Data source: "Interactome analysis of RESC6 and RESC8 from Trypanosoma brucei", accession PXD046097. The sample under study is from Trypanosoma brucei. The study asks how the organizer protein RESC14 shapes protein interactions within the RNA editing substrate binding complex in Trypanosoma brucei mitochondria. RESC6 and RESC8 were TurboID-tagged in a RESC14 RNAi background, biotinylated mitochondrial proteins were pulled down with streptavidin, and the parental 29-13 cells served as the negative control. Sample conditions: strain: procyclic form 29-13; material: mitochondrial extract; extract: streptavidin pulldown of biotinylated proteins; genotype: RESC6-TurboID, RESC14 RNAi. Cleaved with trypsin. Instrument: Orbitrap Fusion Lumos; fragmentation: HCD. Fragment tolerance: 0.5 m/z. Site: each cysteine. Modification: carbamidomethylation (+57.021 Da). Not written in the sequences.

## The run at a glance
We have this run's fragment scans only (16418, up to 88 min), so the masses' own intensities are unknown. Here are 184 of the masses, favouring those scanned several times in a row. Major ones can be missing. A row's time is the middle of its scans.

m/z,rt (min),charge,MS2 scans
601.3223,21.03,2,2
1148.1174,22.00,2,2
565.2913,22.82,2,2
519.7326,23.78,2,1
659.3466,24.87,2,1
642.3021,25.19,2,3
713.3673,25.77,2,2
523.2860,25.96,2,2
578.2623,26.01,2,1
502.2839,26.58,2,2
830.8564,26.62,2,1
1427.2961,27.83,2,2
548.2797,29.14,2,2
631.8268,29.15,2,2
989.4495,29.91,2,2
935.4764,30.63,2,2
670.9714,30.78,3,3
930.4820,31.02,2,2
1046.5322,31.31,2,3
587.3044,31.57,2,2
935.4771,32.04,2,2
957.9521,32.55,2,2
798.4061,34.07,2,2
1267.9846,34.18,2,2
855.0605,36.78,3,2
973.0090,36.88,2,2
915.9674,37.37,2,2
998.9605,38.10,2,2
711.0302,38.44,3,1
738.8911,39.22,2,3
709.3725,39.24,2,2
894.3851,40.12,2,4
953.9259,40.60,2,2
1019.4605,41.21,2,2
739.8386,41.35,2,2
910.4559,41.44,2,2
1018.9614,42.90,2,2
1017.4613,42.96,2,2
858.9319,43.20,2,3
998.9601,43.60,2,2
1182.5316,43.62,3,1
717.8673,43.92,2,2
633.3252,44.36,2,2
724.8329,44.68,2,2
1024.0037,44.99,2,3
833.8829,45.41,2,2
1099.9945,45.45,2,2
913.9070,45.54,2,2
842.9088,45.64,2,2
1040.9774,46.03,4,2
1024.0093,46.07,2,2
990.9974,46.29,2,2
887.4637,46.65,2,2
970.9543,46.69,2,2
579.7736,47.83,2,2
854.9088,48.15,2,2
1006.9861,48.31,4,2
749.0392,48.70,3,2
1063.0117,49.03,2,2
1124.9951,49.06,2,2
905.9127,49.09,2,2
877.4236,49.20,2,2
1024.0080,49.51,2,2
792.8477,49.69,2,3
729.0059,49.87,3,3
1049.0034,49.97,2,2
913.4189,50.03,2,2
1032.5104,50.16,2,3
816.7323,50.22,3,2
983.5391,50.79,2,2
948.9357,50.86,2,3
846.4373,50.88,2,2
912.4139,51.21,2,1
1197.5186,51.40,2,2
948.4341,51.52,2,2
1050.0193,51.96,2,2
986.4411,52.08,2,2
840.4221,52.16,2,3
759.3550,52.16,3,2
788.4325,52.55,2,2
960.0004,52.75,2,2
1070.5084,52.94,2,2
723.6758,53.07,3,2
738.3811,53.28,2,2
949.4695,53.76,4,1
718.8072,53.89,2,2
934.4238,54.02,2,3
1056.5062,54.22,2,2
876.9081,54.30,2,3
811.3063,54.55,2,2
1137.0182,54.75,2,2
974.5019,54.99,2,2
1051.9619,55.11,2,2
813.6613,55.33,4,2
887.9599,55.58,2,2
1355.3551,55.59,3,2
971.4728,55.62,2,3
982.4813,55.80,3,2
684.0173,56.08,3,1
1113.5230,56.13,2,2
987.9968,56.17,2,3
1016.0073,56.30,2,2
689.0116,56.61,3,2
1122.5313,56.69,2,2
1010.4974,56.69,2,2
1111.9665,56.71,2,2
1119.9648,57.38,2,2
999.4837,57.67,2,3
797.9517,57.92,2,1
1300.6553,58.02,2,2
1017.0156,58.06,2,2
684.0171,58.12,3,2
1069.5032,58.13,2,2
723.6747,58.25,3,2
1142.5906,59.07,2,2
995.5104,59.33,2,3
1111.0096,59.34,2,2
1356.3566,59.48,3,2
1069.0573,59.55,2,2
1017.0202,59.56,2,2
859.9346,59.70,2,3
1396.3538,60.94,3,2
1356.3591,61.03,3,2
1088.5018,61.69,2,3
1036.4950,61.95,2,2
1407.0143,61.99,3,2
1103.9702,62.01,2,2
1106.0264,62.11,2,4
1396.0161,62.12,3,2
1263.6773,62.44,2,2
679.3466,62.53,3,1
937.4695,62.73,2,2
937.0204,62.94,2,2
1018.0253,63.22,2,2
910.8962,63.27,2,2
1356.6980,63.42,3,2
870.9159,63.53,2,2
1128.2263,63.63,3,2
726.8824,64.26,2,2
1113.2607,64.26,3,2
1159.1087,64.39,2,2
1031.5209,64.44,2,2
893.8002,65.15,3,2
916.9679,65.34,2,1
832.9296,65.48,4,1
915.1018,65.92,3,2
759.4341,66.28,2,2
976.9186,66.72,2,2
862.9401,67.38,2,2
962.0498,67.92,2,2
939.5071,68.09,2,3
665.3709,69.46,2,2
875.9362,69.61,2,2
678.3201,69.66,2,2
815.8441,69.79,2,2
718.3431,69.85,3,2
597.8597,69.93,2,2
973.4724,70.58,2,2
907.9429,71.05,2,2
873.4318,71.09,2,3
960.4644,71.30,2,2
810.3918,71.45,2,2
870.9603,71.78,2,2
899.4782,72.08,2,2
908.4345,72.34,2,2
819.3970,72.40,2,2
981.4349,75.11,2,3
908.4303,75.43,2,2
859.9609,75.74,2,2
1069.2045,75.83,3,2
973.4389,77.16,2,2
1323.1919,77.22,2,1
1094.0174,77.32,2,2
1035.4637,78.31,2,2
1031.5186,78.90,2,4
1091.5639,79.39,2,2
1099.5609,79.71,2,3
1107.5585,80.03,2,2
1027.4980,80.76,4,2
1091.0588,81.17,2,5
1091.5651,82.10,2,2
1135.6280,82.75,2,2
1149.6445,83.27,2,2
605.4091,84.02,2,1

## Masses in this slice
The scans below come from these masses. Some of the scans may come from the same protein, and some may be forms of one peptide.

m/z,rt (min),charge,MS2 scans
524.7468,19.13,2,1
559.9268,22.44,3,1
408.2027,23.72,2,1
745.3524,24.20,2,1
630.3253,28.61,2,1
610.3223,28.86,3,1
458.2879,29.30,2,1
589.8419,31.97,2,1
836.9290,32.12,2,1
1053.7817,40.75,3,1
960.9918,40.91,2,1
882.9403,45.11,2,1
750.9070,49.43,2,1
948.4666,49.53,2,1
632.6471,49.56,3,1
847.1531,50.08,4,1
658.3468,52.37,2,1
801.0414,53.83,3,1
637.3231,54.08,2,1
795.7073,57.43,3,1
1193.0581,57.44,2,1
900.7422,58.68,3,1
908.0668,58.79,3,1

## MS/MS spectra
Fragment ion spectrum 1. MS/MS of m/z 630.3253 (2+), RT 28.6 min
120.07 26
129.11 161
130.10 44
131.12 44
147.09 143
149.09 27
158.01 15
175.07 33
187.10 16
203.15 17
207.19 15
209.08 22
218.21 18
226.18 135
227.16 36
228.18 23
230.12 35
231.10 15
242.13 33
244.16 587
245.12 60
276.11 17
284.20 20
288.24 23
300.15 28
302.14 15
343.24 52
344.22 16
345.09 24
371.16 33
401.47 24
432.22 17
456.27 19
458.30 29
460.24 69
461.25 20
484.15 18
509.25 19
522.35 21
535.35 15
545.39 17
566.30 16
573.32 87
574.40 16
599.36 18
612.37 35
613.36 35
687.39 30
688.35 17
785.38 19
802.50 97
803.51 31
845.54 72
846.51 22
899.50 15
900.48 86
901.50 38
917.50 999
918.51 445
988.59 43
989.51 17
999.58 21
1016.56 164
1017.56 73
Top candidate: RATMINDDVPK, very high, 98%
Interpreted peaks: 129.11 a1 or y1-H2O | 147.09 y1 | 226.18 y2-H2O | 228.18 b2 | 244.16 y2 | 343.24 y3 | 458.30 y4 | 460.24 b4 | 461.25 b4 13C | 573.32 y5 or b5 | 802.50 b7 | 803.51 b7 13C | 900.48 b8-NH3 | 901.50 b8-NH3 13C | 917.50 b8 | 918.51 b8 13C | 988.59 a9 | 999.58 b9-NH3 | 1016.56 b9 | 1017.56 b9 13C

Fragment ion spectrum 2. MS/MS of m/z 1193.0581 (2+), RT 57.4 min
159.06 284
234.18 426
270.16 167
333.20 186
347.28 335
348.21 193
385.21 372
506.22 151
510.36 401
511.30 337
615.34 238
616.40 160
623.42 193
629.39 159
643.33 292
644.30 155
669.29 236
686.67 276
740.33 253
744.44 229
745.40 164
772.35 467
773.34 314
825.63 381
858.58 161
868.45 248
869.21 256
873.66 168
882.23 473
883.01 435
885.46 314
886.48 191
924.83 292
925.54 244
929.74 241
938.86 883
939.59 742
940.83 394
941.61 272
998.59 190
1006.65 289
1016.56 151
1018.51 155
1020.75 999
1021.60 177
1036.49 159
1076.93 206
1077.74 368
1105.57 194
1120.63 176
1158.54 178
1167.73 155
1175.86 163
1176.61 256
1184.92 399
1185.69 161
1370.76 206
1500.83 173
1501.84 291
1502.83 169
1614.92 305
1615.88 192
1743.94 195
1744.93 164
Top candidate: FGWDHEIMSDRDCLLYLSK, very high, 99%
Interpreted peaks: 159.06 imm. W | 234.18 y2 | 347.28 y3 | 506.22 b4 | 510.36 y4 | 615.34 a5 | 623.42 y5 | 643.33 b5 | 644.30 b5 13C | 744.44 a6 | 772.35 b6 | 825.63 b13^2+ | 868.45 b7-NH3 | 882.23 b14^2+ | 885.46 b7 | 886.48 b7 13C | 1016.56 b8 | 1167.73 y9 | 1184.92 precursor-NH3^2+ | 1500.83 y12

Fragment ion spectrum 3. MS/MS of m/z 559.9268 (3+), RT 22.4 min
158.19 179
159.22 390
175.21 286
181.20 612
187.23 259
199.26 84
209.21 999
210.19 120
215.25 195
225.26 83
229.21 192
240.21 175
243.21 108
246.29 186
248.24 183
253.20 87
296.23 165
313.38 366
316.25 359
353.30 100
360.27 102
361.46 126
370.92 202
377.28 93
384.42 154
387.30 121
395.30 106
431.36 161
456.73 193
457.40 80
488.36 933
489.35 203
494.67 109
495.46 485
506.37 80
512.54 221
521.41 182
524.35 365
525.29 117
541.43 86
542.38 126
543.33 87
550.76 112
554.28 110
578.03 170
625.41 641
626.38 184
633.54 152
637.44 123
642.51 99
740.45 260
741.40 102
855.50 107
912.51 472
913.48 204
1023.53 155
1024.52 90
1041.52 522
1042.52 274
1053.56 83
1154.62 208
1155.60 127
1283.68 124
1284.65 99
Top candidate: HASVEIEGDDHGANAR, very high, 99%
Interpreted peaks: 158.19 y1-NH3 | 175.21 y1 | 181.20 a2 | 209.21 b2 | 229.21 y2-NH3 | 246.29 y2 | 296.23 b3 | 313.38 y6^2+ | 360.27 y3 | 370.92 y7^2+ | 377.28 b4-H2O | 395.30 b4 | 431.36 y4 | 456.73 y9^2+ | 488.36 y5 | 489.35 y5 13C | 506.37 b5-H2O | 521.41 y10^2+ | 524.35 b5 | 525.29 b5 13C | 554.28 precursor-H2O^3+ | 578.03 y11^2+ | 625.41 y6 | 626.38 y6 13C | 633.54 y12-H2O^2+ | 637.44 b6 | 642.51 y12^2+ | 740.45 y7 | 741.40 y7 13C | 855.50 y8 | 912.51 y9 | 913.48 y9 13C | 1023.53 y10-H2O | 1024.52 y10-H2O 13C | 1041.52 y10 | 1042.52 y10 13C | 1053.56 b10 | 1154.62 y11 | 1155.60 y11 13C | 1283.68 y12 | 1284.65 y12 13C

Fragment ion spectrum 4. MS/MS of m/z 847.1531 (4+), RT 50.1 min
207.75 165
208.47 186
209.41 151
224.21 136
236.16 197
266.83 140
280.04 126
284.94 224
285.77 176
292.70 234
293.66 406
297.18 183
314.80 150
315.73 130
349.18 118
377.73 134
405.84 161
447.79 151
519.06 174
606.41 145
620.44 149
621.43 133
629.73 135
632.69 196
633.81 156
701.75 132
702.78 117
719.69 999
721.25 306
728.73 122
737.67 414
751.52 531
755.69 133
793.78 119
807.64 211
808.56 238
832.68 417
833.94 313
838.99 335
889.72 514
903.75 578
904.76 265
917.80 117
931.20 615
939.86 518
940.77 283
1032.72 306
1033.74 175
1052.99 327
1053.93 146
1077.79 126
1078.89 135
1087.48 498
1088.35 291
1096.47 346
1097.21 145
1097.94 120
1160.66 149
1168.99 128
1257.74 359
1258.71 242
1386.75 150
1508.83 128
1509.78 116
Top candidate: SFGIAGGKPFDGDNHIYTPESYEALSNAYHK, high, 90%
Interpreted peaks: 629.73 y16^3+ | 632.69 y5 | 719.69 y6 | 807.64 b16^2+ | 832.68 y7 | 903.75 y8 | 904.76 y8 13C | 939.86 b18^2+ | 1032.72 y9 | 1033.74 y9 13C | 1052.99 b20^2+ | 1077.79 b11 | 1087.48 b21-H2O^2+ | 1096.47 b21^2+ | 1168.99 b22-H2O^2+ | 1508.83 y13 | 1509.78 y13 13C

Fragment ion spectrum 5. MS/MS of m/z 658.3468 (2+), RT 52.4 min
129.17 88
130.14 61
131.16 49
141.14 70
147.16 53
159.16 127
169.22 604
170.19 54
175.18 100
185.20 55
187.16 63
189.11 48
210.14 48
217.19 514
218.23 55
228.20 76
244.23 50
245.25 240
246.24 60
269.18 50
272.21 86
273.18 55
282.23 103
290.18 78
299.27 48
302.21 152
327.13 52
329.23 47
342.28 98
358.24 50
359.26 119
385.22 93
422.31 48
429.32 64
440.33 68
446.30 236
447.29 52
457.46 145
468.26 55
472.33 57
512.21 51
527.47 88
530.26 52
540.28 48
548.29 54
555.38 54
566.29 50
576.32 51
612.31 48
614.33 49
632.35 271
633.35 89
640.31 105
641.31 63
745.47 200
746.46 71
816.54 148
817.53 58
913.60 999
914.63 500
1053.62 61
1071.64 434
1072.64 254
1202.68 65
Top candidate: LMGTPALWSPSR, very high, 99%
Interpreted peaks: 159.16 imm. W | 175.18 y1 | 217.19 a2 | 228.20 b2-NH3 | 244.23 y2-H2O | 245.25 b2 | 302.21 b3 | 342.28 y3-NH3 | 359.26 y3 | 385.22 b4-H2O | 429.32 y4-NH3 | 446.30 y4 | 447.29 y4 13C | 457.46 y8^2+ | 472.33 a5 | 527.47 y10-H2O^2+ | 614.33 y5-H2O | 632.35 y5 | 633.35 y5 13C | 745.47 y6 | 746.46 y6 13C | 816.54 y7 | 817.53 y7 13C | 913.60 y8 | 914.63 y8 13C | 1053.62 y10-H2O | 1071.64 y10 | 1072.64 y10 13C | 1202.68 y11

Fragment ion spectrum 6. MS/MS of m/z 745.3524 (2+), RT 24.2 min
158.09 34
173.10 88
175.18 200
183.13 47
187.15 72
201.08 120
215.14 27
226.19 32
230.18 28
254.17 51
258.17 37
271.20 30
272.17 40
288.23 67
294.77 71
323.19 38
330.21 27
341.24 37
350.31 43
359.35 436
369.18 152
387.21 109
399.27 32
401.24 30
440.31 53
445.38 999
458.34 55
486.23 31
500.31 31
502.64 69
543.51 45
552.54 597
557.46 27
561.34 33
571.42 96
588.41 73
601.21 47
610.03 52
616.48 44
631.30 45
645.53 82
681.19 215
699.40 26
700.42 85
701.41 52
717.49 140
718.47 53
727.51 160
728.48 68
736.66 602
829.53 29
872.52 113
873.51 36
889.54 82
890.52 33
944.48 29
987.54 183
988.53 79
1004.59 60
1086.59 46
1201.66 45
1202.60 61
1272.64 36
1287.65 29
Top candidate: EAADVDGDEGSRLR, very high, 99%
Interpreted peaks: 158.09 y1-NH3 | 173.10 a2 | 175.18 y1 | 183.13 b2-H2O | 201.08 b2 | 254.17 b3-H2O | 271.20 y2-NH3 | 272.17 b3 | 288.23 y2 | 369.18 b4-H2O | 387.21 b4 | 445.38 y8^2+ | 458.34 a5 | 486.23 b5 | 552.54 y10^2+ | 571.42 y5-NH3 | 588.41 y5 | 601.21 b6 | 610.03 y11^2+ | 645.53 y12^2+ | 681.19 y13^2+ | 699.40 y6-H2O | 700.42 y6-NH3 | 717.49 y6 | 718.47 y6 13C | 736.66 precursor-H2O^2+ | 872.52 y8-NH3 | 873.51 y8-NH3 13C | 889.54 y8 | 890.52 y8 13C | 987.54 y9-NH3 | 988.53 y9-NH3 13C | 1004.59 y9 | 1086.59 y10-NH3 | 1201.66 y11-NH3 | 1202.60 b12 | 1272.64 y12-NH3 | 1287.65 a13

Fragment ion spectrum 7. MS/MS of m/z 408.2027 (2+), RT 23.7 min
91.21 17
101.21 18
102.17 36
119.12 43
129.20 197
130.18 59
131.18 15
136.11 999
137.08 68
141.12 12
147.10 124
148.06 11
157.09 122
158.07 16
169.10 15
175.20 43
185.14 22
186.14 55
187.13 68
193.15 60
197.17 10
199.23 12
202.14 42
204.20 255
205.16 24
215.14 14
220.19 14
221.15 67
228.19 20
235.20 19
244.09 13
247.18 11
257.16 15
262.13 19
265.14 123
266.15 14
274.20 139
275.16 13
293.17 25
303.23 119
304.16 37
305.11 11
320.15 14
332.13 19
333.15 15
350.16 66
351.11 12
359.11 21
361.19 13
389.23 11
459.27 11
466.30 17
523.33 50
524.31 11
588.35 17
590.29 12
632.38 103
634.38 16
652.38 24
Top candidate: YEGYVGK, very high, 99%
Interpreted peaks: 129.20 y1-H2O | 147.10 y1 | 186.14 y2-H2O | 187.13 y2-NH3 | 204.20 y2 | 265.14 a2 | 293.17 b2 | 303.23 y3 | 350.16 b3 | 351.11 b3 13C | 523.33 y5 | 524.31 y5 13C | 652.38 y6

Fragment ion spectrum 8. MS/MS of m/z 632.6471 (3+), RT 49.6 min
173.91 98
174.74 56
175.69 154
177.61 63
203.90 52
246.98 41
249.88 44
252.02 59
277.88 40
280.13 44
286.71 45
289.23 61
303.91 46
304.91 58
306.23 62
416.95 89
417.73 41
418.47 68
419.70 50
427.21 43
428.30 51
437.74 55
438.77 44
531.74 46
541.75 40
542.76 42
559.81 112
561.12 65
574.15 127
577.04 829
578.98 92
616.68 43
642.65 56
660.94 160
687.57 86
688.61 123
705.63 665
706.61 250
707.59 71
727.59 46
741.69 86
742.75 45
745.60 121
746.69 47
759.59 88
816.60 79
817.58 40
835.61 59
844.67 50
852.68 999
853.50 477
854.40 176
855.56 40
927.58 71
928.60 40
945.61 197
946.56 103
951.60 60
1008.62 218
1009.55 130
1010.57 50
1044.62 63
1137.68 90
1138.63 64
Top candidate: TVDKESVEGVFECIQR, very high, 99%
Interpreted peaks: 660.94 b12^2+ | 687.57 y5-H2O | 705.63 y5 | 706.61 y5 13C | 759.59 b7 | 835.61 y6-NH3 | 852.68 y6 | 853.50 y6 13C | 927.58 b9-H2O | 945.61 b9 | 946.56 b9 13C | 951.60 y7 | 1008.62 y8 | 1009.55 y8 13C | 1044.62 b10 | 1137.68 y9 | 1138.63 y9 13C

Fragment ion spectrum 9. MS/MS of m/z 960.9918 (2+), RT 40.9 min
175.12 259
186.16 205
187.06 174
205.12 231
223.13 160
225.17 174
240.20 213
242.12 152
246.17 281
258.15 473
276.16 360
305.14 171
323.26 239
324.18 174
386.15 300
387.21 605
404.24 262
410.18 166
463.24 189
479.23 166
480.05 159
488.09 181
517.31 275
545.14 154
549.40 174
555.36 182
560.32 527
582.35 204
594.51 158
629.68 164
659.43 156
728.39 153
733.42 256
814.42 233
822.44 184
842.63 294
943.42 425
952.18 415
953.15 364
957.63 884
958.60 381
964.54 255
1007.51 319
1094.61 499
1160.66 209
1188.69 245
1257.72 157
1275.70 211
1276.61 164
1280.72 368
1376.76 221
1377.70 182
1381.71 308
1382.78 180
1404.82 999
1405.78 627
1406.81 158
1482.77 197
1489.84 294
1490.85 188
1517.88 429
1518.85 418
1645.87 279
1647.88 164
Top candidate: RLLATSSIDCASELQEK, very high, 99%
Interpreted peaks: 242.12 a2 | 276.16 y2 | 387.21 y3-NH3 | 404.24 y3 | 517.31 y4 | 555.36 b5 | 733.42 y6 | 842.63 b8 | 952.18 precursor-H2O^2+ | 957.63 b9 | 958.60 b9 13C | 964.54 y8 | 1160.66 a11 | 1188.69 b11 | 1257.72 b12-H2O | 1275.70 b12 | 1276.61 b12 13C | 1376.76 a13 | 1404.82 b13 | 1405.78 b13 13C | 1489.84 a14 | 1517.88 b14 | 1518.85 b14 13C | 1645.87 b15

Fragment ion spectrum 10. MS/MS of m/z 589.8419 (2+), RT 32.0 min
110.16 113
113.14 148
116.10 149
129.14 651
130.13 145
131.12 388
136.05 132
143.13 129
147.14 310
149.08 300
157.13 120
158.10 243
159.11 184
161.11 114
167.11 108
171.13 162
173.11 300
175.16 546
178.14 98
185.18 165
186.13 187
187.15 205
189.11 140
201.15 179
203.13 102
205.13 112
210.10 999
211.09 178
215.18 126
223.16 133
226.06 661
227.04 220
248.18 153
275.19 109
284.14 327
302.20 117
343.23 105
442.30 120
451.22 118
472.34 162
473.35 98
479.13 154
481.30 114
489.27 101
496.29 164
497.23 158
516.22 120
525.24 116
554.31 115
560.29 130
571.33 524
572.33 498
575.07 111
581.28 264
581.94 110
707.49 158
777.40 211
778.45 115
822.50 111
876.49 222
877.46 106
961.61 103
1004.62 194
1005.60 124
Top candidate: SIRDFSLGKR, very high, 99%
Interpreted peaks: 157.13 y1-H2O | 158.10 y1-NH3 | 173.11 a2 | 175.16 y1 | 201.15 b2 | 343.23 y3-NH3 | 472.34 b4 | 560.29 y5 | 707.49 y6 | 822.50 y7 | 876.49 b8 | 877.46 b8 13C | 1004.62 b9 | 1005.60 b9 13C

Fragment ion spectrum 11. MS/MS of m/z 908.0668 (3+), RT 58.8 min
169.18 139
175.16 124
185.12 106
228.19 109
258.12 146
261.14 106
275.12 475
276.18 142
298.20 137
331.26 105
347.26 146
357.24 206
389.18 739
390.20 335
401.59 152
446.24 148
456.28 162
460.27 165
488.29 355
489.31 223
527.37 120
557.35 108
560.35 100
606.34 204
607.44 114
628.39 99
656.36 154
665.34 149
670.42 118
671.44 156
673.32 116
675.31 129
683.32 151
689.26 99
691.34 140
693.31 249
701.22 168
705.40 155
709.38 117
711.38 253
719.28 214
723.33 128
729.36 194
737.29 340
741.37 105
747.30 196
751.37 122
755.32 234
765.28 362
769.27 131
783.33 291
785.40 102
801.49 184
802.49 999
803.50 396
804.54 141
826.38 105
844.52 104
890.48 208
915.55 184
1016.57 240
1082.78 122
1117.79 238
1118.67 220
Top candidate: not identified

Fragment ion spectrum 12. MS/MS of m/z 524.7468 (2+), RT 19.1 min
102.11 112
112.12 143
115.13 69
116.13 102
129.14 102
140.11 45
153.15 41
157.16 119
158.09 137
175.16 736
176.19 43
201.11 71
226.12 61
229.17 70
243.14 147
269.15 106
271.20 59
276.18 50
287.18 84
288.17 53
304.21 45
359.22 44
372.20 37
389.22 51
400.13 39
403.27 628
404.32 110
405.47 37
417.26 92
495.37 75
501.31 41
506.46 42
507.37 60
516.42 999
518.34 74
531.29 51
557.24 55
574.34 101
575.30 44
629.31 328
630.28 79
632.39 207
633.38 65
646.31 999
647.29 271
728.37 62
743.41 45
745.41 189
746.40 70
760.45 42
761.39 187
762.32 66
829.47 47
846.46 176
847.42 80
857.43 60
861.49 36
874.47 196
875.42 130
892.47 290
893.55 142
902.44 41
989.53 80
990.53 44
Top candidate: RMEGGDVER, very high, 99%
Interpreted peaks: 129.14 a1 | 157.16 y1-H2O | 158.09 y1-NH3 | 175.16 y1 | 271.20 b2-NH3 | 287.18 y2-NH3 | 304.21 y2 | 389.22 a3 | 400.13 b3-NH3 | 403.27 y3 | 404.32 y3 13C | 417.26 b3 | 501.31 y4-NH3 | 518.34 y4 | 531.29 b5 | 557.24 y5-H2O | 629.31 b6-NH3 | 630.28 b6-NH3 13C | 632.39 y6 | 633.38 y6 13C | 646.31 b6 | 647.29 b6 13C | 728.37 b7-NH3 | 743.41 y7-H2O | 745.41 b7 | 746.40 b7 13C | 761.39 y7 | 762.32 y7 13C | 846.46 a8 | 857.43 b8-NH3 | 874.47 b8 | 892.47 y8 | 893.55 y8 13C

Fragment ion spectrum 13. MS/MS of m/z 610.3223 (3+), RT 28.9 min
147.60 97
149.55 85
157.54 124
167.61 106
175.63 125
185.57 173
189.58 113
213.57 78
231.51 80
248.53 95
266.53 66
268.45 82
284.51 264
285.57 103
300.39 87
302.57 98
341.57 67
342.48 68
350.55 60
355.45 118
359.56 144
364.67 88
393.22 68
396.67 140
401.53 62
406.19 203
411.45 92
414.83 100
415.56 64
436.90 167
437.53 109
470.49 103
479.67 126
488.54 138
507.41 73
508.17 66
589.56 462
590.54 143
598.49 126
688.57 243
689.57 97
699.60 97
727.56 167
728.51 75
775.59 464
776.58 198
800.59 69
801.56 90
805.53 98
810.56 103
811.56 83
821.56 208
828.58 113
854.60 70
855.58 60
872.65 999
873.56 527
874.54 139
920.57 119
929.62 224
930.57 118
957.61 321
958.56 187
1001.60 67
Top candidate: RKPSEETEPSVTEAIR, very high, 99%
Interpreted peaks: 342.48 y3-NH3 | 414.83 b7^2+ | 436.90 y8^2+ | 470.49 b8-H2O^2+ or y4-H2O | 479.67 b8^2+ | 488.54 y4 | 589.56 y5 | 590.54 y5 13C | 598.49 b5 | 688.57 y6 | 689.57 y6 13C | 727.56 b6 | 728.51 b6 13C | 775.59 y7 | 776.58 y7 13C | 800.59 a7 | 810.56 b7-H2O | 828.58 b7 | 854.60 y8-H2O | 872.65 y8 | 873.56 y8 13C | 957.61 b8 | 958.56 b8 13C | 1001.60 y9

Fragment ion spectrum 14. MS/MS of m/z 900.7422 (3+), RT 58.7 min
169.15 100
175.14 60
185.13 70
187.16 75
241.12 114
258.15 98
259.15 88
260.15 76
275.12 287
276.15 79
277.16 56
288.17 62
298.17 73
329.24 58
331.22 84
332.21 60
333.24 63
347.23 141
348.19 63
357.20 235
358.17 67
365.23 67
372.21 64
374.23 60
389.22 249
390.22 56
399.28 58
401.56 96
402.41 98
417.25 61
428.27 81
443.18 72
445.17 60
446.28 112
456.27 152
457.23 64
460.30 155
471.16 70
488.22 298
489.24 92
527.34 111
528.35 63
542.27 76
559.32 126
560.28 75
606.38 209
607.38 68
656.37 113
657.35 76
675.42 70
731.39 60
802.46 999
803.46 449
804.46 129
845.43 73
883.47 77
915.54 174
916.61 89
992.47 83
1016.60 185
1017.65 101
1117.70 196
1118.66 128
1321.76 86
Top candidate: NCNVAGDNFEEEGFTTLPVCVAEK, very high, 99%
Interpreted peaks: 258.15 b2-NH3 or y2-H2O | 275.12 b2 | 329.24 y3-H2O | 347.23 y3 | 372.21 b3-NH3 | 389.22 b3 | 390.22 b3 13C | 428.27 y4-H2O | 446.28 y4 | 471.16 b4-NH3 | 488.22 b4 | 489.24 b4 13C | 542.27 b5-NH3 | 559.32 b5 | 606.38 y5 | 607.38 y5 13C | 731.39 b7 | 802.46 y7 | 803.46 y7 13C | 845.43 b8 | 915.54 y8 | 916.61 y8 13C | 992.47 b9 | 1016.60 y9 | 1017.65 y9 13C | 1117.70 y10 | 1118.66 y10 13C | 1321.76 y12

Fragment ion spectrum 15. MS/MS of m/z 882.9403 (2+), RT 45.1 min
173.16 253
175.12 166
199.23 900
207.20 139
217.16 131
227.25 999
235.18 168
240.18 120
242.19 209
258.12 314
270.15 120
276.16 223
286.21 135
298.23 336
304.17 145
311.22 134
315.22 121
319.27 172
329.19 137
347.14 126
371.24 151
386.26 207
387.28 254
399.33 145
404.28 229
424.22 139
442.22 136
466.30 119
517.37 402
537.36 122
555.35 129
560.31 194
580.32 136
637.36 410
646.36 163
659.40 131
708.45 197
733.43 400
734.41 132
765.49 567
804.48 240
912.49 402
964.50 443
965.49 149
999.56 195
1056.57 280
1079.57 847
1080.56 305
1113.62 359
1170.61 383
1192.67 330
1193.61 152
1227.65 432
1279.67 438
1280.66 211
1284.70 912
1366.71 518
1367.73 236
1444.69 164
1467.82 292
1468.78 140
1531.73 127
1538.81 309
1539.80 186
Against scan 9, this peptide measures about 156.10 Da lighter. Recurring here: scan 9's y2, y3, y4, y6 and y8. Shifted by that mass: scan 9's b5 to 399.33 (b4 here).
Top candidate: LLATSSIDCASELQEK, very high, 99%
Interpreted peaks: 199.23 a2 | 227.25 b2 | 270.15 a3 | 276.16 y2 | 298.23 b3 | 371.24 a4 | 386.26 y3-H2O | 387.28 y3-NH3 | 399.33 b4 | 404.28 y3 | 517.37 y4 | 555.35 b6-H2O | 646.36 y5 | 733.43 y6 | 734.41 y6 13C | 804.48 y7 | 964.50 y8 | 965.49 y8 13C | 1079.57 y9 | 1080.56 y9 13C | 1192.67 y10 | 1193.61 y10 13C | 1279.67 y11 | 1280.66 y11 13C | 1366.71 y12 | 1367.73 y12 13C | 1467.82 y13 | 1468.78 y13 13C | 1538.81 y14 | 1539.80 y14 13C

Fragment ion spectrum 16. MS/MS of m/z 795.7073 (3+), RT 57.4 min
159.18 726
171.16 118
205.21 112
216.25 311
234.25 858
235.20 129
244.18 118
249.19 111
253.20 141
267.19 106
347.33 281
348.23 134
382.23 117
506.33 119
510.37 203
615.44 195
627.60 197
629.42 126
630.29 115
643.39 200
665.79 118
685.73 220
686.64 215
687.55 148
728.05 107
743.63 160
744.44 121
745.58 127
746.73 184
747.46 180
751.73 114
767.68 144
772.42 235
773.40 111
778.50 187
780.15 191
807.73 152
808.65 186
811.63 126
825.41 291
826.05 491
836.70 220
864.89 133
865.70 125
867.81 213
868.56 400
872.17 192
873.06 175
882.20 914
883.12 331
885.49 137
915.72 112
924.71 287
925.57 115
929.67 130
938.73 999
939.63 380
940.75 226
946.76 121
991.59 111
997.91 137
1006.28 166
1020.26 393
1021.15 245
Same neutral mass as scan 2, in a different charge state and at about the same time. Recurring here: scan 2's b5, b6, b7, b13^2+, b14^2+, y2, y3 and y4.
Top candidate: FGWDHEIMSDRDCLLYLSK, very high, 99%
Interpreted peaks: 159.18 imm. W | 205.21 b2 | 216.25 y2-H2O | 234.25 y2 | 347.33 y3 | 506.33 b4 | 510.37 y4 | 643.39 b5 | 685.73 y11^2+ | 745.58 b12^2+ | 772.42 b6 | 773.40 b6 13C | 807.73 y13^2+ | 825.41 b13^2+ | 872.17 y14^2+ | 882.20 b14^2+ | 885.49 b7 | 929.67 b15-H2O^2+ | 938.73 b15^2+ | 1020.26 b16^2+

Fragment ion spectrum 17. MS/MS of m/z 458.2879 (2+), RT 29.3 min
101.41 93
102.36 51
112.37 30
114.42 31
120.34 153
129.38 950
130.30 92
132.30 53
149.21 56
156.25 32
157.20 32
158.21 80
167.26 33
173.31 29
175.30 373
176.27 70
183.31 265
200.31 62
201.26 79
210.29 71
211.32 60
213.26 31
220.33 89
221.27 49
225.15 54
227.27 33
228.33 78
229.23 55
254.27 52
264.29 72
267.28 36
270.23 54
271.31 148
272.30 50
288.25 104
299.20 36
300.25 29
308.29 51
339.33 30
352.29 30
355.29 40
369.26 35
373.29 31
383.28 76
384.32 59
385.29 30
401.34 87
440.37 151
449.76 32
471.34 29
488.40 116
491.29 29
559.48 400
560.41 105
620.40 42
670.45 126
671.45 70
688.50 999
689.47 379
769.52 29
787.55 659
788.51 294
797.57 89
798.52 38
Top candidate: KVEASLLR, very high, 99%
Interpreted peaks: 158.21 y1-NH3 | 175.30 y1 | 200.31 a2 | 210.29 b2-H2O | 228.33 b2 | 270.23 y2-H2O | 271.31 y2-NH3 or y5-H2O^2+ | 288.25 y2 | 339.33 b3-H2O | 401.34 y3 | 471.34 y4-NH3 | 488.40 y4 | 559.48 y5 | 560.41 y5 13C | 670.45 y6-H2O | 688.50 y6 | 689.47 y6 13C | 769.52 y7-H2O | 787.55 y7 | 788.51 y7 13C

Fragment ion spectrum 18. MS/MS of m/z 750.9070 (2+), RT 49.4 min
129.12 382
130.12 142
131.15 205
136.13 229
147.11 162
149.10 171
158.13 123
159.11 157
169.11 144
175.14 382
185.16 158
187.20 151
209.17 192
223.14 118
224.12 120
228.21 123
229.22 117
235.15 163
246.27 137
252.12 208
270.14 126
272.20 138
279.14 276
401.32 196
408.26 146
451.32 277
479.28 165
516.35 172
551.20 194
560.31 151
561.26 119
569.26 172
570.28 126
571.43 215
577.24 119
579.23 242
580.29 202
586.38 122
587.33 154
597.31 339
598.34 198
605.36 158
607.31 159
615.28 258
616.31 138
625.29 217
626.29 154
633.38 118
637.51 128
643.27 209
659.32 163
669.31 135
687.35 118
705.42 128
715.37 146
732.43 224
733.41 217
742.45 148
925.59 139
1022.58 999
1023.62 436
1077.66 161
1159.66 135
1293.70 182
Top candidate: VKNHPFFDDLLR, very high, 98%
Interpreted peaks: 158.13 y1-NH3 | 175.14 y1 | 228.21 b2 | 270.14 y2-H2O | 401.32 y3 | 451.32 a4 | 479.28 b4 | 516.35 y4 | 637.51 y10^2+ | 705.42 b6-H2O | 925.59 y7 | 1022.58 y8 | 1023.62 y8 13C | 1159.66 y9

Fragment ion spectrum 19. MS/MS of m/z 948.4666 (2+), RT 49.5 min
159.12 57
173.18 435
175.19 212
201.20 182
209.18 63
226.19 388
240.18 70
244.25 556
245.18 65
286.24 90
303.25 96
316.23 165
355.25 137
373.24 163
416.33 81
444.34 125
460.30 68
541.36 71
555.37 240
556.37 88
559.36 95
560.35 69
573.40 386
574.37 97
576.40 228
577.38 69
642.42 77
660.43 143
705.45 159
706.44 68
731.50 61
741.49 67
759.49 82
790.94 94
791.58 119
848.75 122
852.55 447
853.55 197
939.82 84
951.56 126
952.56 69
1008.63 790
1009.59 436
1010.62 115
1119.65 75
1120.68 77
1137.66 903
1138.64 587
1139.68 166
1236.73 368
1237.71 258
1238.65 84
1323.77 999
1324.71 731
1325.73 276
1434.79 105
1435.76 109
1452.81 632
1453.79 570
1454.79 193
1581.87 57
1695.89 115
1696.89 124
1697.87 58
The same neutral mass as scan 8, at another charge and at about the same time. Shared peaks include scan 8's b7, y5, y6, y7, y8 and y9.
Top candidate: TVDKESVEGVFECIQR, very high, 99%
Interpreted peaks: 173.18 a2 | 175.19 y1 | 201.20 b2 | 286.24 y2-NH3 | 303.25 y2 | 316.23 b3 | 416.33 y3 | 444.34 b4 | 555.37 b5-H2O | 559.36 y4-NH3 | 573.40 b5 | 574.37 b5 13C | 576.40 y4 | 577.38 y4 13C | 642.42 b6-H2O | 660.43 b6 | 705.45 y5 | 706.44 y5 13C | 731.50 a7 | 741.49 b7-H2O | 759.49 b7 | 790.94 y13^2+ | 848.75 y14^2+ | 852.55 y6 | 853.55 y6 13C | 939.82 precursor-H2O^2+ | 951.56 y7 | 952.56 y7 13C | 1008.63 y8 | 1009.59 y8 13C | 1119.65 y9-H2O | 1120.68 y9-NH3 | 1137.66 y9 | 1138.64 y9 13C | 1236.73 y10 | 1237.71 y10 13C | 1323.77 y11 | 1324.71 y11 13C | 1434.79 y12-H2O | 1435.76 y12-NH3 | 1452.81 y12 | 1453.79 y12 13C | 1695.89 y14 | 1696.89 y14 13C

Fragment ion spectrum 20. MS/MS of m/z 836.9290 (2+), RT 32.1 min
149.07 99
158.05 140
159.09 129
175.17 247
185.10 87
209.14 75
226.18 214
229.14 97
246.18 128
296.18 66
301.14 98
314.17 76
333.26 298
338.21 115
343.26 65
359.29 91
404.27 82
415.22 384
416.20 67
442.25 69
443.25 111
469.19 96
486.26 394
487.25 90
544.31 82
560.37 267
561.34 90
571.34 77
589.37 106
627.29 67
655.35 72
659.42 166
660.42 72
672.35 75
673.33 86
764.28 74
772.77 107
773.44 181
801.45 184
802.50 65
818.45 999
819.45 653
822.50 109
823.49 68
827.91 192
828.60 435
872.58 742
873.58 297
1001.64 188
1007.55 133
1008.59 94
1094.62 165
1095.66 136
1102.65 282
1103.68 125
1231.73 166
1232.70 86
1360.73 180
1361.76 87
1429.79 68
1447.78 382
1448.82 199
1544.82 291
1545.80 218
Compared with scan 13, the neutral mass is about 156.10 Da lighter. Recurring here: scan 13's y5, y8 and y9. Moved by the same mass: that scan's b5 to 442.25 (b4 here), b6 to 571.34 (b5 here), b7 to 672.35 (b6 here), b8 to 801.45 (b7 here).
Top candidate: KPSEETEPSVTEAIR, very high, 98%
Interpreted peaks: 175.17 y1 | 209.14 b2-NH3 | 226.18 b2 | 296.18 b3-NH3 | 359.29 y3 | 442.25 b4 | 571.34 b5 | 589.37 y5 | 655.35 b6-NH3 | 672.35 b6 | 801.45 b7 | 802.50 b7 13C | 827.91 precursor-H2O^2+ | 872.58 y8 | 873.58 y8 13C | 1001.64 y9 | 1102.65 y10 | 1103.68 y10 13C | 1231.73 y11 | 1232.70 y11 13C | 1360.73 y12 | 1361.76 y12 13C | 1429.79 y13-H2O | 1447.78 y13 | 1448.82 y13 13C | 1544.82 y14 | 1545.80 y14 13C

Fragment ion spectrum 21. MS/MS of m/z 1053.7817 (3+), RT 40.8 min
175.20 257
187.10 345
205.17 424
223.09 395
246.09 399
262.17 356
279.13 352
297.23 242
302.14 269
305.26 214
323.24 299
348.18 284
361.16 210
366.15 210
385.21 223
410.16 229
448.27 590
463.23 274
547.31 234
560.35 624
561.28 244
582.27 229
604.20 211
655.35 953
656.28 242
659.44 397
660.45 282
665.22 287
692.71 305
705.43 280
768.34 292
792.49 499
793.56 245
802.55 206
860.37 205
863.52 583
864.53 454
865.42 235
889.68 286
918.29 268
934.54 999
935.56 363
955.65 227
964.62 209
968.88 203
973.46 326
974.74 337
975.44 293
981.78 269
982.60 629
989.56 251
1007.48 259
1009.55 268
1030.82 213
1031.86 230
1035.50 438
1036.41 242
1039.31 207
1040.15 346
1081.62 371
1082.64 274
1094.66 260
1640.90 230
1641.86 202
Top candidate: DADESHLKDNGYEEDDDEFAASSAVSVDK with an M+1 precursor, low, 50%; DADESHLKDN(+0.98)GYEEDDDEFAASSAVSVDK, low, 50%
The 1 Da shift has two readings: isotope or deamidation.
Interpreted peaks (top candidate): 187.10 b2 | 262.17 y2 | 302.14 b3 | 361.16 y3 | 448.27 y4 | 547.31 y5 | 655.35 b6 | 656.28 b6 13C | 705.43 y7 | 768.34 b7 | 792.49 y8 | 793.56 y8 13C | 802.55 b14^2+ | 863.52 y9 | 934.54 y10 | 935.56 y10 13C | 974.74 b17^2+ | 1039.31 b18^2+ | 1081.62 y11 | 1082.64 y11 13C

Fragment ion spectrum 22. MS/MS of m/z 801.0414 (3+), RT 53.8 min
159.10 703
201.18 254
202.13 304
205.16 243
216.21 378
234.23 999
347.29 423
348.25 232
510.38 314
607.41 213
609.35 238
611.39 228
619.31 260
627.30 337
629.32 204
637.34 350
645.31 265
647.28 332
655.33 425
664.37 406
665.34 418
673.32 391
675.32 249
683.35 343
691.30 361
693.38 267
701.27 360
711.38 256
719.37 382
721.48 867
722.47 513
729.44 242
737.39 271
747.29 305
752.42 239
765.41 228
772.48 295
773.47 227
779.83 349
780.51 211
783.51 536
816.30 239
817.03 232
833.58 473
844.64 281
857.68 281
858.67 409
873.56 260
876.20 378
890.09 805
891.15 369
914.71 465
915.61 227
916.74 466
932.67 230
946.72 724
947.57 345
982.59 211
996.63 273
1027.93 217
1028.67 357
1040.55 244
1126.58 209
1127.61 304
Compared with scan 2, this peptide measures about 16.00 Da heavier. Shared peaks include scan 2's b6, y2, y3 and y4. Moved by the same mass, divided by the ion's charge: scan 2's b13^2+ to 833.58, b14^2+ to 890.09.
Top candidate: FGWDHEIM(+15.99)SDRDCLLYLSK, high, 90%
Interpreted peaks: 159.10 imm. W | 205.16 b2 | 234.23 y2 | 347.29 y3 | 510.38 y4 | 752.42 b18^3+ or y18^3+ | 772.48 b6 | 833.58 b13^2+ | 890.09 b14^2+ | 946.72 b15^2+ | 1027.93 b16^2+ | 1127.61 y18^2+

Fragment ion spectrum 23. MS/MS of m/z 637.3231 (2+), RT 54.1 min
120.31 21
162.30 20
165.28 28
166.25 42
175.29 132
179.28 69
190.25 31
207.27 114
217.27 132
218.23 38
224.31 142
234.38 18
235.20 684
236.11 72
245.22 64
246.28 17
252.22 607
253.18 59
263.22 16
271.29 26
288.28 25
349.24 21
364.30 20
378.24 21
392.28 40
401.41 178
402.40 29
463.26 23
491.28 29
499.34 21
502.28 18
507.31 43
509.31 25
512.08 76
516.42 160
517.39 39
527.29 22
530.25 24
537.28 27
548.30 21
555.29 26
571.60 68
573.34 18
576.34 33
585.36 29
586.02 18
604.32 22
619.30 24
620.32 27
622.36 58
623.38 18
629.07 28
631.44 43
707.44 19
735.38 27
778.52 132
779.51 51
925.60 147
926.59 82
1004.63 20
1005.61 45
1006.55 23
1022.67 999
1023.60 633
Relative to scan 18, the neutral mass is about 227.17 Da lighter. Shared peaks include that scan's y1, y3, y4, y7 and y8. Moved by the same mass: that scan's b4 to 252.22 (b2 here).
Top candidate: NHPFFDDLLR, very high, 99%
Interpreted peaks: 120.31 imm. F | 175.29 y1 | 224.31 a2 | 235.20 b2-NH3 | 252.22 b2 | 271.29 y2-NH3 | 288.28 y2 | 349.24 b3 | 401.41 y3 | 402.40 y3 13C | 499.34 y4-NH3 | 516.42 y4 | 517.39 y4 13C | 631.44 y5 | 778.52 y6 | 779.51 y6 13C | 925.60 y7 | 926.59 y7 13C | 1004.63 y8-H2O | 1005.61 y8-NH3 | 1006.55 y8-NH3 13C | 1022.67 y8 | 1023.60 y8 13C

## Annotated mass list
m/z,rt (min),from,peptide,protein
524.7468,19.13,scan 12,RMEGGDVER,Uncharacterized protein (Q389K6)
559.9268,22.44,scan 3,HASVEIEGDDHGANAR,Uncharacterized protein (Q389K6)
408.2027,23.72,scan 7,YEGYVGK,Uncharacterized protein (Q389K6)
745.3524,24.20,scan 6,EAADVDGDEGSRLR,Uncharacterized protein (Q389K6)
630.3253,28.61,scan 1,RATMINDDVPK,Uncharacterized protein (Q389K6)
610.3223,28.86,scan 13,RKPSEETEPSVTEAIR,Uncharacterized protein (Q389K6)
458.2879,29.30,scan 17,KVEASLLR,Uncharacterized protein (Q389K6)
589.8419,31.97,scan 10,SIRDFSLGKR,Uncharacterized protein (Q389K6)
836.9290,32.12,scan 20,KPSEETEPSVTEAIR,Uncharacterized protein (Q389K6)
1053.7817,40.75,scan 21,DADESHLKDNGYEEDDDEFAASSAVSVDK with an M+1 precursor (uncertain),Uncharacterized protein (Q389K6)
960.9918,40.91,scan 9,RLLATSSIDCASELQEK,Uncharacterized protein (Q389K6)
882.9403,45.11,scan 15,LLATSSIDCASELQEK,Uncharacterized protein (Q389K6)
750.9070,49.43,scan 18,VKNHPFFDDLLR,Uncharacterized protein (Q389K6)
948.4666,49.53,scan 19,TVDKESVEGVFECIQR,Uncharacterized protein (Q389K6)
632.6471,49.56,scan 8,TVDKESVEGVFECIQR,Uncharacterized protein (Q389K6)
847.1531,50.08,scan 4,SFGIAGGKPFDGDNHIYTPESYEALSNAYHK,Uncharacterized protein (Q389K6)
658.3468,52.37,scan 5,LMGTPALWSPSR,Uncharacterized protein (Q389K6)
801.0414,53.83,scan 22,FGWDHEIM(+15.99)SDRDCLLYLSK,Uncharacterized protein (Q389K6)
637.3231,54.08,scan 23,NHPFFDDLLR,Uncharacterized protein (Q389K6)
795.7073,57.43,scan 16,FGWDHEIMSDRDCLLYLSK,Uncharacterized protein (Q389K6)
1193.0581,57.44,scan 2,FGWDHEIMSDRDCLLYLSK,Uncharacterized protein (Q389K6)
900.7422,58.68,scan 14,NCNVAGDNFEEEGFTTLPVCVAEK,Uncharacterized protein (Q389K6)
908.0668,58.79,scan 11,no label,-

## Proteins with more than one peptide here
- Scans 1, 2, 3, 4, 5, 6, 7, 8, 9, 10, 12, 13, 14, 15, 16, 17, 18, 19, 20, 21, 22 and 23: 19 peptides of Uncharacterized protein (Tb10.26.0630, Q389K6). These scans cover residues 260-266, 275-303, 307-318, 428-446, 491-518, 524-553, 572-623, 625-632, 634-650, 673-697 and 748-771 of its 1386 residues.